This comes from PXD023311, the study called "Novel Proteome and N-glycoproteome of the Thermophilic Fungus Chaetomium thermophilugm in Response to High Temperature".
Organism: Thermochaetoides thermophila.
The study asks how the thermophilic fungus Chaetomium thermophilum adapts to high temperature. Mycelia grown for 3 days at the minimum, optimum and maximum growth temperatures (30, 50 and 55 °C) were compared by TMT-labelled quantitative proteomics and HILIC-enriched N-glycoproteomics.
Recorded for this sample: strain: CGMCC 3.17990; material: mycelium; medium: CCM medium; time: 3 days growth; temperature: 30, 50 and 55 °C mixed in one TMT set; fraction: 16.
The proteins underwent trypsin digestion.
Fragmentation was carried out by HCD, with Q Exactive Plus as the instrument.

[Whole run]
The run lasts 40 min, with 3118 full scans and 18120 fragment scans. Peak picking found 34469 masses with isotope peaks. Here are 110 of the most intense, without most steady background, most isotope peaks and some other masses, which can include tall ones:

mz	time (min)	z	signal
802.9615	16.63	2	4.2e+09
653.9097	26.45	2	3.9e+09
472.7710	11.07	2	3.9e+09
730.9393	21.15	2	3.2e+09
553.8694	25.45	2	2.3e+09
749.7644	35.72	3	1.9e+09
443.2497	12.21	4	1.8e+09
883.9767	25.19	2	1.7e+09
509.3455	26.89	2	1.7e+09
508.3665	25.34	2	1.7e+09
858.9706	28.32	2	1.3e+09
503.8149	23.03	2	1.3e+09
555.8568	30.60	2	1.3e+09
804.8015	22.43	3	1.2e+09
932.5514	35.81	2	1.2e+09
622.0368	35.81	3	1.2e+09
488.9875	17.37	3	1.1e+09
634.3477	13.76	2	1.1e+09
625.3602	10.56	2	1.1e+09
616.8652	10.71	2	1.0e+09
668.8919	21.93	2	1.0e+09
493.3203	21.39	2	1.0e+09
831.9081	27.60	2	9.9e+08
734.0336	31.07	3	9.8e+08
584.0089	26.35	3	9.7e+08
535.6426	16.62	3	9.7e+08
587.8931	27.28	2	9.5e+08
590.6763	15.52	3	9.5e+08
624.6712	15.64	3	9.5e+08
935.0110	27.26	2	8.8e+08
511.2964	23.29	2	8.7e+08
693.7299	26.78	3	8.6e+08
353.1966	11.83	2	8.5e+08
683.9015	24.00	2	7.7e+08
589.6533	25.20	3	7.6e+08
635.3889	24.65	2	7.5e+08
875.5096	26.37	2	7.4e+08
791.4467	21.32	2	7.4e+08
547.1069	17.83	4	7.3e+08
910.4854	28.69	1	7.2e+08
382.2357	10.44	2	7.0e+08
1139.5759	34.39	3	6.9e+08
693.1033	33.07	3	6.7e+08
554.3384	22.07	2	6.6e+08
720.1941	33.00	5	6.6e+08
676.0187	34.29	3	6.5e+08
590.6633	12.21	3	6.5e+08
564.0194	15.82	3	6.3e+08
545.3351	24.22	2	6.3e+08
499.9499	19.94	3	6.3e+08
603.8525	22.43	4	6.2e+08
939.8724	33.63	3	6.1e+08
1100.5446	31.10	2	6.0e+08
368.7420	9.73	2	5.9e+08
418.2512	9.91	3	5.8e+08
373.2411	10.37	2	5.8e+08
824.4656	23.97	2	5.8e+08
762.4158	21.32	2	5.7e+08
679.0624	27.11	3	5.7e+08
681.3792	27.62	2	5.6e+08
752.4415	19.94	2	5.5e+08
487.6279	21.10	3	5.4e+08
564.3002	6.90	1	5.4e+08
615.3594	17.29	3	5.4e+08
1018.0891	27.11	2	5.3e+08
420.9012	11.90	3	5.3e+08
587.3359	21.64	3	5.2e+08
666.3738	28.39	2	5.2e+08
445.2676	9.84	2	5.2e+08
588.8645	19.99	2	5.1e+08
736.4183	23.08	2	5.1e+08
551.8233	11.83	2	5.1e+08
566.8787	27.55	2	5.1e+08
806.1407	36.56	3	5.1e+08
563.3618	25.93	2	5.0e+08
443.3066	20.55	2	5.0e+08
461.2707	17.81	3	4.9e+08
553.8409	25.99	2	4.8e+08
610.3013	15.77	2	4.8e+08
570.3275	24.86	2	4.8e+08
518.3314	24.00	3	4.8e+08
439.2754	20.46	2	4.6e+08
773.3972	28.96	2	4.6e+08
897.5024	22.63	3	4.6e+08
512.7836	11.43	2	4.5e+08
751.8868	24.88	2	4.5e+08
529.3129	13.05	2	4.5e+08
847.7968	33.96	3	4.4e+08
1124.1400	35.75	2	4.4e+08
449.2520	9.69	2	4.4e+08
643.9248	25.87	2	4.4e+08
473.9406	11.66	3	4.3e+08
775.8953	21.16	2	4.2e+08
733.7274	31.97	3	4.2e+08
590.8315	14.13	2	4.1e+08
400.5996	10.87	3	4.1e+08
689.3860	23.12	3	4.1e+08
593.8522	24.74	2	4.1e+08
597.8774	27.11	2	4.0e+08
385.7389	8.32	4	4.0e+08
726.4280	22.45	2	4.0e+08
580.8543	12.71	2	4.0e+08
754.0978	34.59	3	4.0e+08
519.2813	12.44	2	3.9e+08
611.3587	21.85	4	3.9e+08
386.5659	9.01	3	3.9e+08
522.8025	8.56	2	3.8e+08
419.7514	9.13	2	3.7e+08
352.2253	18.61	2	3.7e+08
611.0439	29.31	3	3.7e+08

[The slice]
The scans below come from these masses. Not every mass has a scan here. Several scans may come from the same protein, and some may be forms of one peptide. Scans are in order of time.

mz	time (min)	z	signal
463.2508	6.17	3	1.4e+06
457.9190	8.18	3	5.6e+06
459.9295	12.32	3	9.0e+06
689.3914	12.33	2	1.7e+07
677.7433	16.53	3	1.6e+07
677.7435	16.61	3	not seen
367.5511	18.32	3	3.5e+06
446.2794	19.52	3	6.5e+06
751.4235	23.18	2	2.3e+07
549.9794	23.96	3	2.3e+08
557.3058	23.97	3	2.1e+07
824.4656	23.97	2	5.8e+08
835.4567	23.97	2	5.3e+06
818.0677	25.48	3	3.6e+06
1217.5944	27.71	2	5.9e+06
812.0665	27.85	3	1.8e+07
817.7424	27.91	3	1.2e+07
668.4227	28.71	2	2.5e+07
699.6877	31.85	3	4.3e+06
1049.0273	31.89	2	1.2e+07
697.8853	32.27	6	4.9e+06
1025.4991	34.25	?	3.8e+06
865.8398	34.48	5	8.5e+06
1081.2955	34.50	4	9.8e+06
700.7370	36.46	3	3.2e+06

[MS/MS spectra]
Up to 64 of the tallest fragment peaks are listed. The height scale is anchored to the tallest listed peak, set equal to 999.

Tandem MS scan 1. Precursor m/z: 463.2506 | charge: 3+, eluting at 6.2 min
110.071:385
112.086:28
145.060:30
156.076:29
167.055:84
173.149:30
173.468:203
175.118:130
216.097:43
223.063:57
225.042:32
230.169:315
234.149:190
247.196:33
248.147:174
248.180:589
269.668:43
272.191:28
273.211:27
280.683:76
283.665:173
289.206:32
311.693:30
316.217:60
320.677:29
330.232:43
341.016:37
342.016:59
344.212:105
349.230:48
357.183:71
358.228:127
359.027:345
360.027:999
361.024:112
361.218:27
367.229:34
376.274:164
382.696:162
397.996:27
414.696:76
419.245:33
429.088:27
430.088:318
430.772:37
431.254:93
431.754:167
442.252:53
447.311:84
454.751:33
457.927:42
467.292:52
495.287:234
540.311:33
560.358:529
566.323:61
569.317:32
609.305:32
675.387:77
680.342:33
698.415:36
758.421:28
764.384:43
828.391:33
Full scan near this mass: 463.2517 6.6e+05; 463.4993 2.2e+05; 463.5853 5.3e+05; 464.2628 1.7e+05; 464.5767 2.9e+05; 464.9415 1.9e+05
Ions assigned:
immonium H: 110.071
whole tag: 230.169
b2^2: 248.147
y3^2: 280.683
b3^2: 283.665
a1: 330.232
b4^2: 357.183
b1: 358.228
y1: 376.274
b5^2: 414.696
a2: 467.292
b2: 495.287
y3: 560.358
b3: 566.323
y4: 675.387
y5-CH4SO: 758.421
b5-CH4SO: 764.384
b5: 828.391
Peptide call: (+229.16)-QHAM(+15.99)DPSK(+229.16)
Probability: 0.99

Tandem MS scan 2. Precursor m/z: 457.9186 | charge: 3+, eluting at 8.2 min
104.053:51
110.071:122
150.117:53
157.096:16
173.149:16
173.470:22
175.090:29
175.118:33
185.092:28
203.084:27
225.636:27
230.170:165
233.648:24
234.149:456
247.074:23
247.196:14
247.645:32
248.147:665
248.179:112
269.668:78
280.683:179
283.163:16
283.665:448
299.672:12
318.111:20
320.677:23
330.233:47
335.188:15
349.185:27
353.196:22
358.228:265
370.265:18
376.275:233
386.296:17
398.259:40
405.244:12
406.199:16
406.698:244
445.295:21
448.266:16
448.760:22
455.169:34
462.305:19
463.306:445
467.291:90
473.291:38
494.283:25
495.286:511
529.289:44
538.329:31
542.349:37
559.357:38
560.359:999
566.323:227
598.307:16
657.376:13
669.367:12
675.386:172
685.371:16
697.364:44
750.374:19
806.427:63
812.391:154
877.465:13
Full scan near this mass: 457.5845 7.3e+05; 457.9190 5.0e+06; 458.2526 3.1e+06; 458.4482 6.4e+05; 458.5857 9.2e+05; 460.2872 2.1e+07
Relative to scan 1, the neutral mass is about 16.00 Da lighter. Shared peaks include that scan's b2, b2^2, b3, b3^2, y1, y3, y3^2 and y4. Moved by the same mass, divided by the ion's charge: scan 1's b4^2 to 349.185, b5 to 812.391, b5^2 to 406.698.
Ions assigned:
immonium M: 104.053
immonium H: 110.071
internal PS-CO: 157.096
internal AM-CO: 175.090
internal PS: 185.092
internal AM: 203.084
whole tag: 230.170
internal MD: 247.074
b2^2: 248.147
y3^2: 280.683
b3^2: 283.665
internal AMD: 318.111
a1: 330.233
b4^2: 349.185
b1: 358.228
y1: 376.275
b5^2: 406.698
y2-H2O: 445.295
internal HAMD: 455.169
y2: 463.306
a2: 467.291
b2: 495.286
a3: 538.329
y3-H2O: 542.349
y3: 560.359
b3: 566.323
y4-H2O: 657.376
a4: 669.367
y4: 675.386
b4: 697.364
y5: 806.427
b5: 812.391
y6: 877.465
Peptide call: (+229.16)-QHAMDPSK(+229.16)
Probability: 0.99

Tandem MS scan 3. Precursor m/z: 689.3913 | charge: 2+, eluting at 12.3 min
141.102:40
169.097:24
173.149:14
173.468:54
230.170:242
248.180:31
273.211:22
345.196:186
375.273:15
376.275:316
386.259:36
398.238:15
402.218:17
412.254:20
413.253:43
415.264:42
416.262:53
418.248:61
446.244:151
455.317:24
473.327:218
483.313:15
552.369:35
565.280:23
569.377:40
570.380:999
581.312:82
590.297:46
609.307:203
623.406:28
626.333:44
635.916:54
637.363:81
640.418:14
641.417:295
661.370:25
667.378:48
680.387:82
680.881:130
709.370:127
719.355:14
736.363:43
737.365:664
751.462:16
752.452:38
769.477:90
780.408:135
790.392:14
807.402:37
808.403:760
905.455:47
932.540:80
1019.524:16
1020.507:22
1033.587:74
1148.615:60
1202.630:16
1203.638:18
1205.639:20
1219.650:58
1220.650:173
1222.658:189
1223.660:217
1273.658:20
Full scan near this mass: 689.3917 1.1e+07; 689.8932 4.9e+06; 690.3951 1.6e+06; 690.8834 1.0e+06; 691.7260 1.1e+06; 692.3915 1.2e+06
Ions assigned:
internal AP-CO: 141.102
internal AP: 169.097
whole tag: 230.170
b1: 345.196
y1: 376.275
a2: 418.248
b2: 446.244
y2-H2O: 455.317
y2: 473.327
y3-H2O: 552.369
y3: 570.380
a3: 581.312
b3: 609.307
y4-H2O: 623.406
y4: 641.417
parent-H2O^2: 680.387
parent-NH3^2: 680.881
a4: 709.370
b4-H2O: 719.355
b4: 737.365
y5-NH3: 752.452
y5: 769.477
a5: 780.408
b5-H2O: 790.392
b5: 808.403
b6: 905.455
y6: 932.540
y7: 1033.587
Peptide call: (+229.16)-DTYQAPPK(+229.16)
Probability: 0.99

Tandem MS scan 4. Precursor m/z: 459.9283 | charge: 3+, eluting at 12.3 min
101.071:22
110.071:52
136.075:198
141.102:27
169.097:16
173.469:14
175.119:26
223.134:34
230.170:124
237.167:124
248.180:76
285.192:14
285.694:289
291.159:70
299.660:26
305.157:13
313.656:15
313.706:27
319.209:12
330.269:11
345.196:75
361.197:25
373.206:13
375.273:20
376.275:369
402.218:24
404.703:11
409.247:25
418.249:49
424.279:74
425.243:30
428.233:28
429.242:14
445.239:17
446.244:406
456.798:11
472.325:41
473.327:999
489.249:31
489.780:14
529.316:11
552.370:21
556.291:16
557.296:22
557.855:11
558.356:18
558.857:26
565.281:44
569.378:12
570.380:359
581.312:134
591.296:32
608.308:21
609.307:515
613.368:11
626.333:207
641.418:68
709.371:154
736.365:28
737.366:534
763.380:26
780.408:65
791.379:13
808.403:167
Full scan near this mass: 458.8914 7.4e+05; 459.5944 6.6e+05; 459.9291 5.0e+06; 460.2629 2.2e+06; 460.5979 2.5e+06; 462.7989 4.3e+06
Same neutral mass as scan 3, at another charge and at about the same time. Shared peaks include scan 3's b2, b3, b4, b5, y1, y2, y3 and y4.
Ions assigned:
immonium Q: 101.071
immonium Y: 136.075
internal AP-CO: 141.102
internal AP: 169.097
whole tag: 230.170
y2^2: 237.167
y3^2: 285.694
b1: 345.196
y1: 376.275
a2: 418.249
b2-H2O: 428.233
b2: 446.244
y2: 473.327
y3-H2O: 552.370
y3: 570.380
a3: 581.312
b3-H2O: 591.296
b3: 609.307
y4: 641.418
a4: 709.371
b4: 737.366
a5: 780.408
b5-NH3: 791.379
b5: 808.403
Peptide call: (+229.16)-DTYQAPPK(+229.16)
Probability: 0.99

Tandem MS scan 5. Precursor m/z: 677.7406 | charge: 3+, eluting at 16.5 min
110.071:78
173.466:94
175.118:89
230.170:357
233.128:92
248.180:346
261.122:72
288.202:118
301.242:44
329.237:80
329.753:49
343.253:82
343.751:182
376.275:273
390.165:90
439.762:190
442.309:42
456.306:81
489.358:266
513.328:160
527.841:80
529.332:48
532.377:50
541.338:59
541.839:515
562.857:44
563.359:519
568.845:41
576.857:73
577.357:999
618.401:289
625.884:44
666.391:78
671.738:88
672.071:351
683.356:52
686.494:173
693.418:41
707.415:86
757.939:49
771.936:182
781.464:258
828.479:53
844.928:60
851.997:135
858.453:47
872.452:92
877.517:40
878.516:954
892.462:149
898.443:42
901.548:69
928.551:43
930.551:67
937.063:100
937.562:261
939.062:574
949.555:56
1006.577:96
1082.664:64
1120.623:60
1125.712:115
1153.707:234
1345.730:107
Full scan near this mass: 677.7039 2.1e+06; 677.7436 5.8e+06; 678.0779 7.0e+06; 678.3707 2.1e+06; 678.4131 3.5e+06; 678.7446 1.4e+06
Ions assigned:
whole tag: 230.170
internal PY-CO: 233.128
internal PY: 261.122
a1: 301.242
b1: 329.237
b2^2: 343.751
y1: 376.275
internal PYE: 390.165
y5^2: 439.762
b4^2: 456.306
y2: 489.358
b5^2: 513.328
b6^2: 541.839
b7-NH3^2: 568.845
b7^2: 577.357
y3: 618.401
b8^2: 625.884
parent-H2O^3: 671.738
parent-NH3^3: 672.071
b2: 686.494
b9^2: 707.415
b10^2: 771.936
y4: 781.464
b11^2: 828.479
y11^2: 851.997
y5: 878.516
y6: 949.555
y7: 1006.577
b6: 1082.664
y8: 1120.623
a7: 1125.712
b7: 1153.707
y10: 1345.730
Peptide call: (+229.16)-VK(+229.16)PQNGAPYEIK(+229.16)
Probability: 0.99

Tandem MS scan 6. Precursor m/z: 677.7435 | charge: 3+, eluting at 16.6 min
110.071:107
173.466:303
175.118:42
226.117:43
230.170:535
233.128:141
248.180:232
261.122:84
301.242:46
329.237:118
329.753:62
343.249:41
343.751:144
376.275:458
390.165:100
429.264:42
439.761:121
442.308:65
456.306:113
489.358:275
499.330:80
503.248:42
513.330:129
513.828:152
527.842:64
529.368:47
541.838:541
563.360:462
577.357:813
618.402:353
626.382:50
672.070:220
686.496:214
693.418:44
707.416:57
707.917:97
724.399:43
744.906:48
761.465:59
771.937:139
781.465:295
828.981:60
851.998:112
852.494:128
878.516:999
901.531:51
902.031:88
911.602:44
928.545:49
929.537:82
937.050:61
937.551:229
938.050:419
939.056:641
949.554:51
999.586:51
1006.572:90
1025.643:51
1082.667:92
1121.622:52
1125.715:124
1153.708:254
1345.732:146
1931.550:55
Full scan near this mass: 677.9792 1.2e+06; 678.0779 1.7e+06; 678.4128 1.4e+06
The same precursor as scan 5 and at about the same time. Shared peaks include that scan's y3, y4, y5, y5^2, y6, y7, y10 and y11^2.
Ions assigned:
internal PQ: 226.117
whole tag: 230.170
internal PY-CO: 233.128
internal PY: 261.122
a1: 301.242
b1: 329.237
b2^2: 343.751
y1: 376.275
internal PYE: 390.165
y5^2: 439.761
b4^2: 456.306
y2: 489.358
internal PYEI: 503.248
b5^2: 513.330
b5^2+i: 513.828
b6^2: 541.838
b7^2: 577.357
y3: 618.402
parent-NH3^3: 672.070
b2: 686.496
b9^2: 707.416
b9^2+i: 707.917
b10^2: 771.937
y4: 781.465
y11^2: 851.998
y11^2+i: 852.494
y5: 878.516
b4: 911.602
y6: 949.554
y7: 1006.572
b5: 1025.643
b6: 1082.667
a7: 1125.715
b7: 1153.708
y10: 1345.732
Peptide call: (+229.16)-VK(+229.16)PQNGAPYEIK(+229.16)
Probability: 0.99

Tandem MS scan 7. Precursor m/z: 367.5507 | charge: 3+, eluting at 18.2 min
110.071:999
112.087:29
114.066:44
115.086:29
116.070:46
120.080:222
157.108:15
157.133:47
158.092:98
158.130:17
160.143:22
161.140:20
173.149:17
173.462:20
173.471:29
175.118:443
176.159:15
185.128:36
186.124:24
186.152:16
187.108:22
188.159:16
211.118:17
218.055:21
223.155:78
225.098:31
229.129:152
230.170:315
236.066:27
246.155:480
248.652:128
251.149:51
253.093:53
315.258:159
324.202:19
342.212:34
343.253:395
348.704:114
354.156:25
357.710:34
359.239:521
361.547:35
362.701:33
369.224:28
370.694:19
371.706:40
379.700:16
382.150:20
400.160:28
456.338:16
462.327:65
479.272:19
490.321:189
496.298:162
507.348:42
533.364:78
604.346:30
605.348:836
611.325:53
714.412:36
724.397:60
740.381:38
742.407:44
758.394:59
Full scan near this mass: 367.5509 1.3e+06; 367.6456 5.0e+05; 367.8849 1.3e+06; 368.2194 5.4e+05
Ions assigned:
immonium H: 110.071
immonium R-NH3: 112.087
immonium F: 120.080
y1-H2O: 157.108
internal IA-CO: 157.133
y1-NH3: 158.092
y1: 175.118
internal IA: 185.128
internal HI-CO: 223.155
internal DH-CO: 225.098
y2-NH3: 229.129
whole tag: 230.170
y2: 246.155
y4^2: 248.652
internal HI: 251.149
internal DH: 253.093
a1: 315.258
y3-NH3: 342.212
b1: 343.253
y3: 359.239
parent-H2O^3: 361.547
b4-H2O^2: 362.701
y6-H2O^2: 370.694
b4^2: 371.706
y6^2: 379.700
internal FDH: 400.160
a2: 462.327
y4-NH3: 479.272
b2: 490.321
y4: 496.298
b3: 605.348
y5: 611.325
a4: 714.412
b4-H2O: 724.397
y6-H2O: 740.381
b4: 742.407
y6: 758.394
Peptide call: (+229.16)-LFDHIAR
Probability: 0.99

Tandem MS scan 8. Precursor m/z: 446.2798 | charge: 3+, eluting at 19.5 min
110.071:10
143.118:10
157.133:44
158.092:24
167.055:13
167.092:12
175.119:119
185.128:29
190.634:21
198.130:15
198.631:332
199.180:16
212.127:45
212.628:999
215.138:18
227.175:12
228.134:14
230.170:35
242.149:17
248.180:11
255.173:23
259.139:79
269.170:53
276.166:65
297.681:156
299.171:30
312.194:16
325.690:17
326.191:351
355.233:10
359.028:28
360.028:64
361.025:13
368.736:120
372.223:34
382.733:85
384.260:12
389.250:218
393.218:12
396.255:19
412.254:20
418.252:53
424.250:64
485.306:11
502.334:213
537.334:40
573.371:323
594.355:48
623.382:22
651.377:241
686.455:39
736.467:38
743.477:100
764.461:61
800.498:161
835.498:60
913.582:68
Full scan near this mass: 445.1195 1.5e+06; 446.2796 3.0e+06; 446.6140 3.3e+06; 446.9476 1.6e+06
Ions assigned:
immonium H: 110.071
internal LA-CO: 157.133
y1-NH3: 158.092
y1: 175.119
internal LA: 185.128
internal II-CO: 199.180
b1^2: 212.628
internal IT: 215.138
internal II: 227.175
internal LGG: 228.134
whole tag: 230.170
internal GLA: 242.149
y2-NH3: 259.139
b2^2: 269.170
y2: 276.166
b3^2: 297.681
internal GGLA: 299.171
b4^2: 326.191
internal GLAI: 355.233
y3-NH3: 372.223
b5^2: 382.733
y3: 389.250
a1: 396.255
b6^2: 418.252
b1: 424.250
y4-NH3: 485.306
y4: 502.334
b2: 537.334
y5: 573.371
b3: 594.355
a4: 623.382
b4: 651.377
y6: 686.455
a5: 736.467
y7: 743.477
b5: 764.461
y8: 800.498
b6: 835.498
y9: 913.582
Peptide call: (+229.16)-H(+57.02)LGGLAIITR
Probability: 0.90

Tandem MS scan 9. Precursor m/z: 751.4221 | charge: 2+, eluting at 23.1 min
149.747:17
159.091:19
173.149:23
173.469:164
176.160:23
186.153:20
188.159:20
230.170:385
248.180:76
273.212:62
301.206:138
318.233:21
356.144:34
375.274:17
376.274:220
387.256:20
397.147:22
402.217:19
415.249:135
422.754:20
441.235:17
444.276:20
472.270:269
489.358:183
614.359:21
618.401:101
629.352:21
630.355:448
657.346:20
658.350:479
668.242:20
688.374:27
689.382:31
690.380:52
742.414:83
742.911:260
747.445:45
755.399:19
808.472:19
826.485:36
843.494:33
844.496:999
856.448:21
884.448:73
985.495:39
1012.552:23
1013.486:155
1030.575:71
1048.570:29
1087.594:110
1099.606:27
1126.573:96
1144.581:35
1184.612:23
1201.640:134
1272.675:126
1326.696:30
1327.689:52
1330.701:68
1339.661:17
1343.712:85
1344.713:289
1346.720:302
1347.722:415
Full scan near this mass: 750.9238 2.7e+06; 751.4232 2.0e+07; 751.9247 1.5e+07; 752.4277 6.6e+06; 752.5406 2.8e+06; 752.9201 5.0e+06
Ions assigned:
immonium W: 159.091
whole tag: 230.170
a1: 273.212
b1: 301.206
internal PEE: 356.144
y1: 376.274
a2: 387.256
b2: 415.249
y5^2: 422.754
a3: 444.276
b3: 472.270
y2: 489.358
y3: 618.401
a4: 630.355
b4: 658.350
parent-H2O^2: 742.414
parent-NH3^2: 742.911
y4: 747.445
b5: 755.399
y5-H2O: 826.485
y5: 844.496
a6: 856.448
b6: 884.448
a7: 985.495
b7: 1013.486
y6: 1030.575
y7: 1087.594
b8: 1126.573
y8-NH3: 1184.612
y8: 1201.640
Peptide call: (+229.16)-ANGWPEELK(+229.16)
Probability: 0.99

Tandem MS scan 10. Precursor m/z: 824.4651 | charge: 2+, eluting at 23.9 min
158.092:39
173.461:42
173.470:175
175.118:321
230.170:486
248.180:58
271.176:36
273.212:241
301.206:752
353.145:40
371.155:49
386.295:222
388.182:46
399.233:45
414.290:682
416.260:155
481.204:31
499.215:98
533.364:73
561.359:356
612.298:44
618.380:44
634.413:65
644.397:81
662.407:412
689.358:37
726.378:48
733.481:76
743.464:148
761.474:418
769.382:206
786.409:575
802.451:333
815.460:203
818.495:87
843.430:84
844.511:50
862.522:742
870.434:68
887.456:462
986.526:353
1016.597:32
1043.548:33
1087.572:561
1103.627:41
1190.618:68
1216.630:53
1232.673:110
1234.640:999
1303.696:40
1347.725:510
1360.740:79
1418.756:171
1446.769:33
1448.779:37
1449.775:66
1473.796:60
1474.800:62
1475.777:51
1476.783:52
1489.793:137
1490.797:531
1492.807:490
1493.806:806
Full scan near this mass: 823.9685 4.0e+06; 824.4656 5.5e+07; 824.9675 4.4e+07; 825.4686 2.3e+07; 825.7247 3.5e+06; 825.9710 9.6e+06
Ions assigned:
y1-NH3: 158.092
y1: 175.118
whole tag: 230.170
y2-NH3: 271.176
a1: 273.212
b1: 301.206
internal PGSE: 371.155
a2: 386.295
y3-NH3: 399.233
b2: 414.290
y3: 416.260
internal PGSEQ: 499.215
a3: 533.364
b3: 561.359
internal PGSEQI: 612.298
a4: 634.413
b4-H2O: 644.397
b4: 662.407
y6: 689.358
a5: 733.481
b5-H2O: 743.464
b5: 761.474
y7-NH3: 769.382
y7: 786.409
parent-H2O^2: 815.460
b6-H2O: 844.511
b6: 862.522
y8-NH3: 870.434
y8: 887.456
y9: 986.526
b8: 1016.597
y10: 1087.572
b9: 1103.627
y11-H2O: 1216.630
b10: 1232.673
y11: 1234.640
y12: 1347.725
b11: 1360.740
Peptide call: (+229.16)-AIFTVTPGSEQIR
Probability: 0.99

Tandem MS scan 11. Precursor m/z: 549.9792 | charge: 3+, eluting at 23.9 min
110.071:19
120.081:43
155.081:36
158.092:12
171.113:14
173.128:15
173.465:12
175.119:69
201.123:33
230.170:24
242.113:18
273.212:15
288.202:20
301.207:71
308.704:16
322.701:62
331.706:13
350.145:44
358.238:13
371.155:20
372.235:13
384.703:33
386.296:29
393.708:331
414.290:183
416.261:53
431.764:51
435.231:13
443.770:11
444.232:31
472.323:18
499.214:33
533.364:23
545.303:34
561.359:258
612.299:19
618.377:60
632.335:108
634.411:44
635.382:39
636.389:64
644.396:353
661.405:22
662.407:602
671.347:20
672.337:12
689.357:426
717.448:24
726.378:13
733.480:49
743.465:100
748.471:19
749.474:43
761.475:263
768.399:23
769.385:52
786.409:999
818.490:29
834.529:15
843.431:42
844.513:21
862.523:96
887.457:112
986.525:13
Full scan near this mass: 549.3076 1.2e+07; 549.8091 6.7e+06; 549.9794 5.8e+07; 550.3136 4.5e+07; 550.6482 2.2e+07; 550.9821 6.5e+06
Same neutral mass as scan 10, in a different charge state and at about the same time. Recurring here: scan 10's b5, b6, y1, y3, y6, y7, y8 and y9.
Ions assigned:
immonium F: 120.081
internal PG: 155.081
y1-NH3: 158.092
internal TV-CO: 173.128
y1: 175.119
internal TV: 201.123
whole tag: 230.170
internal PGS: 242.113
a1: 273.212
y2: 288.202
b1: 301.207
internal PGSE: 371.155
y7-H2O^2: 384.703
a2: 386.296
y7^2: 393.708
b2: 414.290
y3: 416.261
y8-H2O^2: 435.231
y8^2: 444.232
internal PGSEQ: 499.214
a3: 533.364
y4: 545.303
b3: 561.359
internal PGSEQI: 612.299
y5: 632.335
a4: 634.411
b4-H2O: 644.396
b4: 662.407
y6-H2O: 671.347
y6-NH3: 672.337
y6: 689.357
a5: 733.480
b5-H2O: 743.465
b5: 761.475
y7-H2O: 768.399
y7-NH3: 769.385
y7: 786.409
a6: 834.529
b6-H2O: 844.513
b6: 862.523
y8: 887.457
y9: 986.525
Peptide call: (+229.16)-AIFTVTPGSEQIR
Probability: 0.99

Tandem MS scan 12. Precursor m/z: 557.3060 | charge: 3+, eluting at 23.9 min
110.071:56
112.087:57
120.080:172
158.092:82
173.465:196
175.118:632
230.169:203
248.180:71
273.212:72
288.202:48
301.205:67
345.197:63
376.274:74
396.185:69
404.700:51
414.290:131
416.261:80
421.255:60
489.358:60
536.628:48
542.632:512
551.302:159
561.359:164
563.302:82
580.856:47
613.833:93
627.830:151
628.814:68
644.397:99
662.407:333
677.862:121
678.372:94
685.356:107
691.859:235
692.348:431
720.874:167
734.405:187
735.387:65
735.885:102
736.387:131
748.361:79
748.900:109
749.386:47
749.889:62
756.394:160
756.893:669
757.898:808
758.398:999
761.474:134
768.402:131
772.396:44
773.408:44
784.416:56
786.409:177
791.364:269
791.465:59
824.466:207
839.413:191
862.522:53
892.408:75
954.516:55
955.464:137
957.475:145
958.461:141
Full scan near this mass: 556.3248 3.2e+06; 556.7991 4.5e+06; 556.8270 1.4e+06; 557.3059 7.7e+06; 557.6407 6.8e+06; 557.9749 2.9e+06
Relative to scan 11, the neutral mass is about 21.98 Da heavier. The peaks in common include that scan's b2, b3, b4, b5, b6, y1, y2 and y3. Shifted by that mass, divided by the ion's charge: that scan's y7^2 to 404.700.
Ions assigned:
immonium R-NH3: 112.087
immonium F: 120.080
y1-NH3: 158.092
y1: 175.118
whole tag: 230.169
a1: 273.212
y2: 288.202
b1: 301.205
y7-NH3^2: 396.185
y7^2: 404.700
b2: 414.290
y3: 416.261
parent-H2O^3: 551.302
b3: 561.359
y11^2: 628.814
b4-H2O: 644.397
b4: 662.407
y12^2: 685.356
b5: 761.474
y7-NH3: 791.364
b6: 862.522
y8-NH3: 892.408
Peptide call: (+229.16)-AIFTVTPGSEQIR with a sodium ion in place of a proton (+21.982 Da) (unlocalised)
Probability: 0.90

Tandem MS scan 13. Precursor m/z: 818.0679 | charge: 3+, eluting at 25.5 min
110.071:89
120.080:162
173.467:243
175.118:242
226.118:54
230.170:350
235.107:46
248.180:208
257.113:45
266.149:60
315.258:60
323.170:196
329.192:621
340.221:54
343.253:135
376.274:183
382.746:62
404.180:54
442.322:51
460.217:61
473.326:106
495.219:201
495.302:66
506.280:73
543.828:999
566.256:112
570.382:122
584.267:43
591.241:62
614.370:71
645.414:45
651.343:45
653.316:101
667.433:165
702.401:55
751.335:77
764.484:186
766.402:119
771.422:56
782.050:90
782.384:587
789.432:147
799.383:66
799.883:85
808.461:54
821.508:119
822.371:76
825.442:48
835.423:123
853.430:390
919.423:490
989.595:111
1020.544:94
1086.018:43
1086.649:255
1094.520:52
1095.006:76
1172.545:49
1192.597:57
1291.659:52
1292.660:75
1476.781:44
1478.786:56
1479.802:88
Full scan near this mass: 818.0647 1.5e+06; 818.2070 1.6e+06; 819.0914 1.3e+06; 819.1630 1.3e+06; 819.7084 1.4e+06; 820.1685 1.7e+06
Ions assigned:
immonium F: 120.080
y1: 175.118
internal PAG: 226.118
whole tag: 230.170
internal PPQ: 323.170
y3: 329.192
y9^2: 460.217
internal PPQGD: 495.219
b2: 506.280
internal PPQGDA: 566.256
internal PAGSYD: 591.241
b3: 653.316
b4-CH4SO: 702.401
y7: 751.335
b4: 766.402
b5-CH4SO: 789.432
y16^2: 799.383
y16^2+i: 799.883
y8: 822.371
b5-H2O: 835.423
b5: 853.430
y9: 919.423
Peptide call: (+229.16)-EFM(+15.99)LSPPQGDALPAGSYDPGR at M+2
Probability: 0.90

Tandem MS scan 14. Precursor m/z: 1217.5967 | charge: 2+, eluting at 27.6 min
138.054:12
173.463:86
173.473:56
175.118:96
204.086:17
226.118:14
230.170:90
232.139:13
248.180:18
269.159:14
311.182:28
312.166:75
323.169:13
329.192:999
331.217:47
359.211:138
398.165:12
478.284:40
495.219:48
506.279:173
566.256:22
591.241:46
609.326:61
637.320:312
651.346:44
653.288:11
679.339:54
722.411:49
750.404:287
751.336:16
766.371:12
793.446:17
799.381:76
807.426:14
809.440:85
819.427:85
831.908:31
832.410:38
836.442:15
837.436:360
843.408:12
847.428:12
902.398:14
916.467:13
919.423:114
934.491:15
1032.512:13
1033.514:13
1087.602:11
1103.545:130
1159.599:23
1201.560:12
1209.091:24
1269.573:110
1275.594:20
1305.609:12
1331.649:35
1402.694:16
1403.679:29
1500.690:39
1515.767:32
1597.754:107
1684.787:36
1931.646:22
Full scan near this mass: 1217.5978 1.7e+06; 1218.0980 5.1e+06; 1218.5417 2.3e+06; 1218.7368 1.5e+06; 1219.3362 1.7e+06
Ions assigned:
y1: 175.118
internal PQ: 226.118
whole tag: 230.170
y2: 232.139
y3-H2O: 311.182
y3-NH3: 312.166
internal PPQ: 323.169
y3: 329.192
a1: 331.217
b1: 359.211
internal PQGD: 398.165
a2: 478.284
internal PPQGD: 495.219
b2: 506.279
internal PPQGDA: 566.256
internal PAGSYD: 591.241
a3: 609.326
b3: 637.320
a4: 722.411
b4: 750.404
y7: 751.336
y16^2: 799.381
a5: 809.440
b5-H2O: 819.427
b5: 837.436
y9-NH3: 902.398
y9: 919.423
b6: 934.491
y10: 1032.512
y10+i: 1033.514
y11: 1103.545
b8: 1159.599
parent-NH3^2: 1209.091
y13: 1275.594
b10: 1331.649
b11: 1402.694
y15: 1500.690
b12: 1515.767
y16: 1597.754
y17: 1684.787
Peptide call: (+229.16)-EFMLSPPQGDALPAGSYDPGR
Probability: 0.99

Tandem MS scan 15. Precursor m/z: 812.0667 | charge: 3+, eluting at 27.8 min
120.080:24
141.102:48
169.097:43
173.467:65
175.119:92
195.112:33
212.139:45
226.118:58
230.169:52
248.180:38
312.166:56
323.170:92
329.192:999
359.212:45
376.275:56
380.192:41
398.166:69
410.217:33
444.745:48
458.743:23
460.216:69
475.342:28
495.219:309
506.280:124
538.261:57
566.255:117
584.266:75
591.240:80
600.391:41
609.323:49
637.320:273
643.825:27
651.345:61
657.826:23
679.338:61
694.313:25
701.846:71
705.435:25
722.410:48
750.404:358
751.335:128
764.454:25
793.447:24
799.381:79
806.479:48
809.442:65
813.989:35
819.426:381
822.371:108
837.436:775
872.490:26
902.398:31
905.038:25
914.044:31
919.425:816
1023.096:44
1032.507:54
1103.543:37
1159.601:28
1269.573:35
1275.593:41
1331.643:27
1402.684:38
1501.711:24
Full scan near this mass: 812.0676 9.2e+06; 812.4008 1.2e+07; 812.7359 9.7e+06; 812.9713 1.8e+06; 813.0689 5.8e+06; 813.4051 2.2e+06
The same neutral mass as scan 14, in a different charge state and at about the same time. Recurring here: that scan's y1, y3, y7, y9, y10, y11, y13 and y16^2.
Ions assigned:
immonium F: 120.080
internal PA-CO: 141.102
internal PA: 169.097
y1: 175.119
internal PP: 195.112
internal PQ: 226.118
whole tag: 230.169
y3-NH3: 312.166
internal PPQ: 323.170
y3: 329.192
b1: 359.212
internal PPQG: 380.192
internal PQGD: 398.166
y9^2: 460.216
internal PPQGD: 495.219
b2: 506.280
internal PPQGDA: 566.255
internal PAGSYD: 591.240
a3: 609.323
b3: 637.320
y6: 694.313
a4: 722.410
b4: 750.404
y7: 751.335
y16^2: 799.381
a5: 809.442
b5-H2O: 819.426
y8: 822.371
b5: 837.436
y9-NH3: 902.398
y9: 919.425
y10: 1032.507
y11: 1103.543
b8: 1159.601
y13: 1275.593
b10: 1331.643
b11: 1402.684
Peptide call: (+229.16)-EFMLSPPQGDALPAGSYDPGR
Probability: 0.99

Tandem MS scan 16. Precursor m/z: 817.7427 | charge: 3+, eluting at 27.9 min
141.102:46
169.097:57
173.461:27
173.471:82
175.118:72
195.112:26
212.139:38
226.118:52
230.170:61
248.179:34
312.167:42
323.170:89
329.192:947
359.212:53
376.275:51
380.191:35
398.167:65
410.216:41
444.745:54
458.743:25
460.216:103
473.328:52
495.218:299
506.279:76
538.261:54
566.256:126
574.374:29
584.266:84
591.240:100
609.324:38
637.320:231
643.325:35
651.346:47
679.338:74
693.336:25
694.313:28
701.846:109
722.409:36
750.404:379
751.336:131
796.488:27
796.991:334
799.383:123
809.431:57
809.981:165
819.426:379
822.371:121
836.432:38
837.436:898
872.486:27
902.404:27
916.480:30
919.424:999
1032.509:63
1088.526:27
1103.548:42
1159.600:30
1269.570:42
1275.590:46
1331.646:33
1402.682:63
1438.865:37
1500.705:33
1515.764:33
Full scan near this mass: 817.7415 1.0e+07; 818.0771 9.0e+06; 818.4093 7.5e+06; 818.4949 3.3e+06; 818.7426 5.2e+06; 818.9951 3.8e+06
Ions assigned:
internal PA-CO: 141.102
internal PA: 169.097
y1: 175.118
internal PAG: 226.118
whole tag: 230.170
y3-NH3: 312.167
y3: 329.192
b1: 359.212
y9^2: 460.216
b2: 506.279
internal PAGSYD: 591.240
a3: 609.324
b3: 637.320
y6: 694.313
a4: 722.409
b4: 750.404
y7: 751.336
b5-H2O: 819.426
y8: 822.371
b5: 837.436
y9-NH3: 902.404
b6-H2O: 916.480
y9: 919.424
y10: 1032.509
y11: 1103.548
y13: 1275.590
Peptide call: (+229.16)-EFMLSPP(+15.99)QGDALPAGSYDPGR at M+1
Probability: 0.50
Could also be: (+229.16)-EFMLSP(+15.99)PQGDALPAGSYDPGR at M+1 - 0.40
The site of the modification is ambiguous.

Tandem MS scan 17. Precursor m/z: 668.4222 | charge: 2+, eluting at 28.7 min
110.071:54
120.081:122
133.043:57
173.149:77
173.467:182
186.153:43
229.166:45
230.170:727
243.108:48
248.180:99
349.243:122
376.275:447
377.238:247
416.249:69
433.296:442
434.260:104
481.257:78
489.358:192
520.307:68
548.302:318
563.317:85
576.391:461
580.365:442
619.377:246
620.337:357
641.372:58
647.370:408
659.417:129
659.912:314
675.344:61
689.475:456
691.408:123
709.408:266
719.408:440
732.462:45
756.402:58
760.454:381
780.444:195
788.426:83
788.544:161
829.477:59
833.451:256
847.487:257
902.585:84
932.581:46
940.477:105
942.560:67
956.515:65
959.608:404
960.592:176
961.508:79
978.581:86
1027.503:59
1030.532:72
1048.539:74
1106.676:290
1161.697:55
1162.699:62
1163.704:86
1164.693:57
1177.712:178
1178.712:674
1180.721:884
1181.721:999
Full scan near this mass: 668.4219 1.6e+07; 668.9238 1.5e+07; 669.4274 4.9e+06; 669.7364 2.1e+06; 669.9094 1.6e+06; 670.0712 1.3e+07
Ions assigned:
immonium F: 120.081
whole tag: 230.170
a1: 349.243
y1: 376.275
b1: 377.238
b2-H2O: 416.249
b2: 434.260
y2: 489.358
a3: 520.307
b3: 548.302
y3: 576.391
a4: 619.377
b4: 647.370
parent-H2O^2: 659.417
parent-NH3^2: 659.912
y4: 689.475
a5: 732.462
b5: 760.454
y5: 788.544
b6-H2O: 829.477
b6: 847.487
y6: 902.585
b7-H2O: 942.560
y7: 959.608
Peptide call: (+229.16)-FGNVLSLK(+229.16)
Probability: 0.99

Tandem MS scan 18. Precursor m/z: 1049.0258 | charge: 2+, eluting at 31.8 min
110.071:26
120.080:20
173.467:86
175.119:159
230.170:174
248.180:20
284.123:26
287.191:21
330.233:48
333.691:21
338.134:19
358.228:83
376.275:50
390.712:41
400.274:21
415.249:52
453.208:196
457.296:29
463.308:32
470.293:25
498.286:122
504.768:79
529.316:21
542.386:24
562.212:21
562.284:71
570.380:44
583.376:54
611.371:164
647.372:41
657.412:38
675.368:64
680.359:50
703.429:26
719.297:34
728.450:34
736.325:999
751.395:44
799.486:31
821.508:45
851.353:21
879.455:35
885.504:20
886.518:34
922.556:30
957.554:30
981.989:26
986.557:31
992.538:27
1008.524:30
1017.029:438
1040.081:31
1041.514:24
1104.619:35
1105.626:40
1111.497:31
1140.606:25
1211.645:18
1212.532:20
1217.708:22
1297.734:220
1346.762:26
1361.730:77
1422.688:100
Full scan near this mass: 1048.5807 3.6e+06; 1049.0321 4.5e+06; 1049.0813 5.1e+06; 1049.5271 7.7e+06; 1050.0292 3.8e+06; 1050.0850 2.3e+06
Ions assigned:
immonium F: 120.080
y1: 175.119
whole tag: 230.170
internal DPA: 284.123
a1: 330.233
b1: 358.228
b2: 415.249
y3: 453.208
b3-CH4SO: 498.286
internal PADYD: 562.212
b3: 562.284
b4-CH4SO: 611.371
a4: 647.372
b4: 675.368
y6-NH3: 719.297
y6: 736.325
b6-CH4SO: 821.508
y7: 851.353
b6: 885.504
b7-CH4SO: 922.556
b7: 986.557
parent-CH4SO^2: 1017.029
y9: 1111.497
b10-CH4SO: 1297.734
b10: 1361.730
y12: 1422.688
Peptide call: (+229.16)-QGM(+15.99)LPLTFIDPADYDR
Probability: 0.99

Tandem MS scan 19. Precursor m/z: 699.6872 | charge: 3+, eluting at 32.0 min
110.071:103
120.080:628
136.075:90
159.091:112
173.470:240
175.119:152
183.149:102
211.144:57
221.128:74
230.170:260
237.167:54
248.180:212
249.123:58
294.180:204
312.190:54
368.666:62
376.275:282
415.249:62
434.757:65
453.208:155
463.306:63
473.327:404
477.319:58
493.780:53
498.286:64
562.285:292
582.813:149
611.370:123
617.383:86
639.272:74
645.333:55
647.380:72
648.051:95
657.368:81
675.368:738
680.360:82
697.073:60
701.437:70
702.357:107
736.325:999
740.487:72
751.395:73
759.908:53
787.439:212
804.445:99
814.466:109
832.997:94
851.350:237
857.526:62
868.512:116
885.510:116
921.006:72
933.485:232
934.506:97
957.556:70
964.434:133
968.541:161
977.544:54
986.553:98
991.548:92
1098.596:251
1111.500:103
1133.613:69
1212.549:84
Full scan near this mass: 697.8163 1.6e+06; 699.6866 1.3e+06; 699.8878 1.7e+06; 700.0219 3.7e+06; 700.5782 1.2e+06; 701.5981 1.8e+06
Same neutral mass as scan 18, at another charge and at about the same time. The peaks in common include scan 18's b4, b6, b7, y1, y3, y6, y7 and y9.
Ions assigned:
immonium F: 120.080
immonium Y: 136.075
y1: 175.119
internal LP-CO: 183.149
internal LP: 211.144
internal TF-CO: 221.128
whole tag: 230.170
internal TF: 249.123
internal PLT-H2O: 294.180
internal PLT: 312.190
y6^2: 368.666
b2: 415.249
y3: 453.208
b3-CH4SO: 498.286
b3: 562.285
b4-CH4SO: 611.370
y5: 639.272
b4: 675.368
y6: 736.325
y7: 851.350
b6: 885.510
y8: 964.434
b7-H2O: 968.541
b7: 986.553
y9: 1111.500
b8: 1133.613
y10: 1212.549
Peptide call: (+229.16)-QGM(+15.99)LPLTFIDPADYDR
Probability: 0.99

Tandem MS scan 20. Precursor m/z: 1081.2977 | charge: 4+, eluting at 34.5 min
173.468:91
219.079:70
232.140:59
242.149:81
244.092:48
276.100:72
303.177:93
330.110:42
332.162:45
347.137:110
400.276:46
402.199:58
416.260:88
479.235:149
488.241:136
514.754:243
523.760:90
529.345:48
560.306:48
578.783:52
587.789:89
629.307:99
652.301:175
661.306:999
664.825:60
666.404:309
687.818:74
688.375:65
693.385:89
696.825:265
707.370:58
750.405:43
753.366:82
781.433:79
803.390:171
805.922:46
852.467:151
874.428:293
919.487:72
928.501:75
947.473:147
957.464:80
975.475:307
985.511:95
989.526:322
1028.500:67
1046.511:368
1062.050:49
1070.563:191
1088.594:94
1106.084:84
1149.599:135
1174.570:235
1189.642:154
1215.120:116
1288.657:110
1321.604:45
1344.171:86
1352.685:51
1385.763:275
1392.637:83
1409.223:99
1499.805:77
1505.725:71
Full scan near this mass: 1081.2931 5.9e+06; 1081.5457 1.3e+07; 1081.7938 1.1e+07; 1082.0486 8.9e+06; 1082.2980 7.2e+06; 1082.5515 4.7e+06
Ions assigned:
internal M(+15.99)A: 219.079
y2: 232.140
internal LQ: 242.149
internal QD: 244.092
internal QM(+15.99): 276.100
y3: 303.177
internal M(+15.99)AI: 332.162
internal AQM(+15.99): 347.137
b2: 400.276
y4: 416.260
y5: 529.345
b3: 560.306
y6: 666.404
y13^2: 693.385
y14^2: 750.405
y7: 781.433
b5: 803.390
y15-NH3^2: 805.922
y8: 852.467
b6: 874.428
y17-NH3^2: 919.487
b7-H2O: 957.464
b7: 975.475
y18^2: 985.511
y9: 989.526
b8-H2O: 1028.500
b8: 1046.511
y20-NH3^2: 1062.050
y20^2: 1070.563
y10: 1088.594
y21^2: 1106.084
y22^2: 1149.599
b9: 1174.570
y11: 1189.642
y23^2: 1215.120
y24^2: 1288.657
b10: 1321.604
y25-NH3^2: 1344.171
y25^2: 1352.685
y13: 1385.763
b11: 1392.637
y26^2: 1409.223
y14: 1499.805
b12: 1505.725
Peptide call: (+229.16)-VAC(+57.02)QDATAQM(+15.99)AILQFMSAGLDQVQNPVTVHADHLIAGR
Probability: 0.99

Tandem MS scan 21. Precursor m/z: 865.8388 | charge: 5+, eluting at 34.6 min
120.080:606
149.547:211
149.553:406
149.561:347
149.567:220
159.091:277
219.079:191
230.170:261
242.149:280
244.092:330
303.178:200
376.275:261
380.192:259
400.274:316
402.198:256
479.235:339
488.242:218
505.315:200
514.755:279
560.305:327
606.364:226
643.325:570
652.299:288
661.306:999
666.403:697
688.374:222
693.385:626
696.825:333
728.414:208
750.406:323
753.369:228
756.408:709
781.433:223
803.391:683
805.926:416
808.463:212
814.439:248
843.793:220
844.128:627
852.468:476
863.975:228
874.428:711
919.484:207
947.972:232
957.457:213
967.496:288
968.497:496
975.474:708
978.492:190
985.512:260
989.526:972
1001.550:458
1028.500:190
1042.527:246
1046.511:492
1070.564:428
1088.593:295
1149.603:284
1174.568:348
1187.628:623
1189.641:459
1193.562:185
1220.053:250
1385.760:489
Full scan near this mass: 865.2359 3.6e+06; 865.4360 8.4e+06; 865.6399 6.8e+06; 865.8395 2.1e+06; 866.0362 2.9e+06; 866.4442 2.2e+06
Ions assigned:
immonium F: 120.080
internal M(+15.99)A: 219.079
whole tag: 230.170
internal LQ: 242.149
internal QD: 244.092
y3: 303.178
b2: 400.274
b3: 560.305
y6: 666.403
y13^2: 693.385
y14^2: 750.406
y7: 781.433
b5: 803.391
y15-NH3^2: 805.926
y15^2: 814.439
y8: 852.468
y16^2: 863.975
b6: 874.428
y17-NH3^2: 919.484
b7-H2O: 957.457
b7: 975.474
y18^2: 985.512
y9: 989.526
b8-H2O: 1028.500
b8: 1046.511
y20^2: 1070.564
y10: 1088.593
y22^2: 1149.603
b9: 1174.568
y11: 1189.641
y13: 1385.760
Peptide call: (+229.16)-VAC(+57.02)QDATAQM(+15.99)AILQFMSAGLDQVQNPVTVHADHLIAGR at M+3
Probability: 0.95

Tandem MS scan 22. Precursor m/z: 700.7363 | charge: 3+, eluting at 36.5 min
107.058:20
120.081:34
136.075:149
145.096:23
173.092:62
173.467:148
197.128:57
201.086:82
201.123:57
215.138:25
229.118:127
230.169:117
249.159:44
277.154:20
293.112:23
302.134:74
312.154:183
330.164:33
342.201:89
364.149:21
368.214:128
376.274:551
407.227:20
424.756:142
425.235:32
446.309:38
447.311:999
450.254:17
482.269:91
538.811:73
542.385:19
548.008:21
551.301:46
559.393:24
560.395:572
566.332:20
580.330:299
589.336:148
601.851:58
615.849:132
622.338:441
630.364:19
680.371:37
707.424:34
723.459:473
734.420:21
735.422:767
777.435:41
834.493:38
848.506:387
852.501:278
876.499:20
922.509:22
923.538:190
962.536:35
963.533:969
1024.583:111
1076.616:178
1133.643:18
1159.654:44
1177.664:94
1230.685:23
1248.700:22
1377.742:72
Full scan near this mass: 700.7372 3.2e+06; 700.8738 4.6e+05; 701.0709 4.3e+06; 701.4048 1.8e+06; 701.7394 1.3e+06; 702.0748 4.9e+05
Ions assigned:
immonium Y: 136.075
internal TA-CO: 145.096
internal TA: 173.092
internal LT-H2O: 197.128
internal AE: 201.086
internal LD-CO: 201.123
internal LT: 215.138
internal LD: 229.118
whole tag: 230.169
internal YL-CO: 249.159
internal YL: 277.154
internal EY: 293.112
internal TAE: 302.134
internal DLT-H2O: 312.154
internal DLT: 330.164
internal LLD: 342.201
internal AEY: 364.149
y1: 376.274
y2: 447.311
b2: 450.254
y3-H2O: 542.385
b3: 551.301
y3: 560.395
b4: 622.338
a5: 707.424
y4: 723.459
b5: 735.422
y5-H2O: 834.493
b6: 848.506
y5: 852.501
y6: 923.538
b7: 963.533
y7: 1024.583
b8: 1076.616
b9-H2O: 1159.654
b9: 1177.664
b10-H2O: 1230.685
b10: 1248.700
b11: 1377.742
Peptide call: (+229.16)-GYTALLDLTAEYLAK(+229.16)
Probability: 0.99

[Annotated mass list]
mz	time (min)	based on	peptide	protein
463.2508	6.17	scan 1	(+229.16)-QHAM(+15.99)DPSK(+229.16)	Splicing factor U2AF subunit (G0RZM8)
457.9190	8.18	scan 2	(+229.16)-QHAMDPSK(+229.16)	Splicing factor U2AF subunit (G0RZM8)
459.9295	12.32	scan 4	(+229.16)-DTYQAPPK(+229.16)	Aconitate hydratase, mitochondrial (G0SB45)
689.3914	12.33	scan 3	(+229.16)-DTYQAPPK(+229.16)	Aconitate hydratase, mitochondrial (G0SB45)
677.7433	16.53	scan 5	(+229.16)-VK(+229.16)PQNGAPYEIK(+229.16)	Aconitate hydratase, mitochondrial (G0SB45)
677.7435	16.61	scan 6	(+229.16)-VK(+229.16)PQNGAPYEIK(+229.16)	Aconitate hydratase, mitochondrial (G0SB45)
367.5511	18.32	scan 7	(+229.16)-LFDHIAR	Conserved oligomeric Golgi complex subunit 4 (G0SCB4)
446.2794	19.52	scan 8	(+229.16)-H(+57.02)LGGLAIITR	Aconitate hydratase, mitochondrial (G0SB45)
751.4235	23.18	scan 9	(+229.16)-ANGWPEELK(+229.16)	Aconitate hydratase, mitochondrial (G0SB45)
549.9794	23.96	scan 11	(+229.16)-AIFTVTPGSEQIR	Aconitate hydratase, mitochondrial (G0SB45)
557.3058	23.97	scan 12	(+229.16)-AIFTVTPGSEQIR + a sodium ion in place of a proton (+21.982 Da) (site open)	Aconitate hydratase, mitochondrial (G0SB45)
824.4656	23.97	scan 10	(+229.16)-AIFTVTPGSEQIR	Aconitate hydratase, mitochondrial (G0SB45)
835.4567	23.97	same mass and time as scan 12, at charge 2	(+229.16)-AIFTVTPGSEQIR with a sodium ion in place of a proton (+21.982 Da); the site is not settled	Aconitate hydratase, mitochondrial (G0SB45)
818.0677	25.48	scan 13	(+229.16)-EFM(+15.99)LSPPQGDALPAGSYDPGR at M+2	Aconitate hydratase, mitochondrial (G0SB45)
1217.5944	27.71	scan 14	(+229.16)-EFMLSPPQGDALPAGSYDPGR	Aconitate hydratase, mitochondrial (G0SB45)
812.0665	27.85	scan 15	(+229.16)-EFMLSPPQGDALPAGSYDPGR	Aconitate hydratase, mitochondrial (G0SB45)
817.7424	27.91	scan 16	(+229.16)-EFMLSPP(+15.99)QGDALPAGSYDPGR at M+1 (site uncertain)	Aconitate hydratase, mitochondrial (G0SB45)
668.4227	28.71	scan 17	(+229.16)-FGNVLSLK(+229.16)	Splicing factor U2AF subunit (G0RZM8)
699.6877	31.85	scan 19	(+229.16)-QGM(+15.99)LPLTFIDPADYDR	Aconitate hydratase, mitochondrial (G0SB45)
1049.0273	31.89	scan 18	(+229.16)-QGM(+15.99)LPLTFIDPADYDR	Aconitate hydratase, mitochondrial (G0SB45)
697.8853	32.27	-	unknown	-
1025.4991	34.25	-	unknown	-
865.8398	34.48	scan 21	(+229.16)-VAC(+57.02)QDATAQM(+15.99)AILQFMSAGLDQVQNPVTVHADHLIAGR at M+3	Aconitate hydratase, mitochondrial (G0SB45)
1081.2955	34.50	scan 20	(+229.16)-VAC(+57.02)QDATAQM(+15.99)AILQFMSAGLDQVQNPVTVHADHLIAGR	Aconitate hydratase, mitochondrial (G0SB45)
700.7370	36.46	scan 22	(+229.16)-GYTALLDLTAEYLAK(+229.16)	Conserved oligomeric Golgi complex subunit 4 (G0SCB4)

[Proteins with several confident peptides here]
- Scans 1, 2 and 17: 2 peptides of Splicing factor U2AF subunit (CTHT_0003520, G0RZM8, Chaetomium thermophilum). These scans cover residues 224-231 and 518-525 of its 584 residues.
- Scans 3, 4, 5, 6, 8, 9, 10, 11, 12, 13, 14, 15, 16, 18, 19, 20 and 21: 8 peptides of Aconitate hydratase, mitochondrial (CTHT_0048840, G0SB45, Chaetomium thermophilum). These scans cover residues 102-139, 354-362, 396-408, 505-533, 664-673, 686-701 and 725-736 of its 764 residues.
- Scans 7 and 22: 2 peptides of Conserved oligomeric Golgi complex subunit 4 (CTHT_0056620, G0SCB4, Chaetomium thermophilum). These scans cover residues 265-271 and 704-718 of its 808 residues.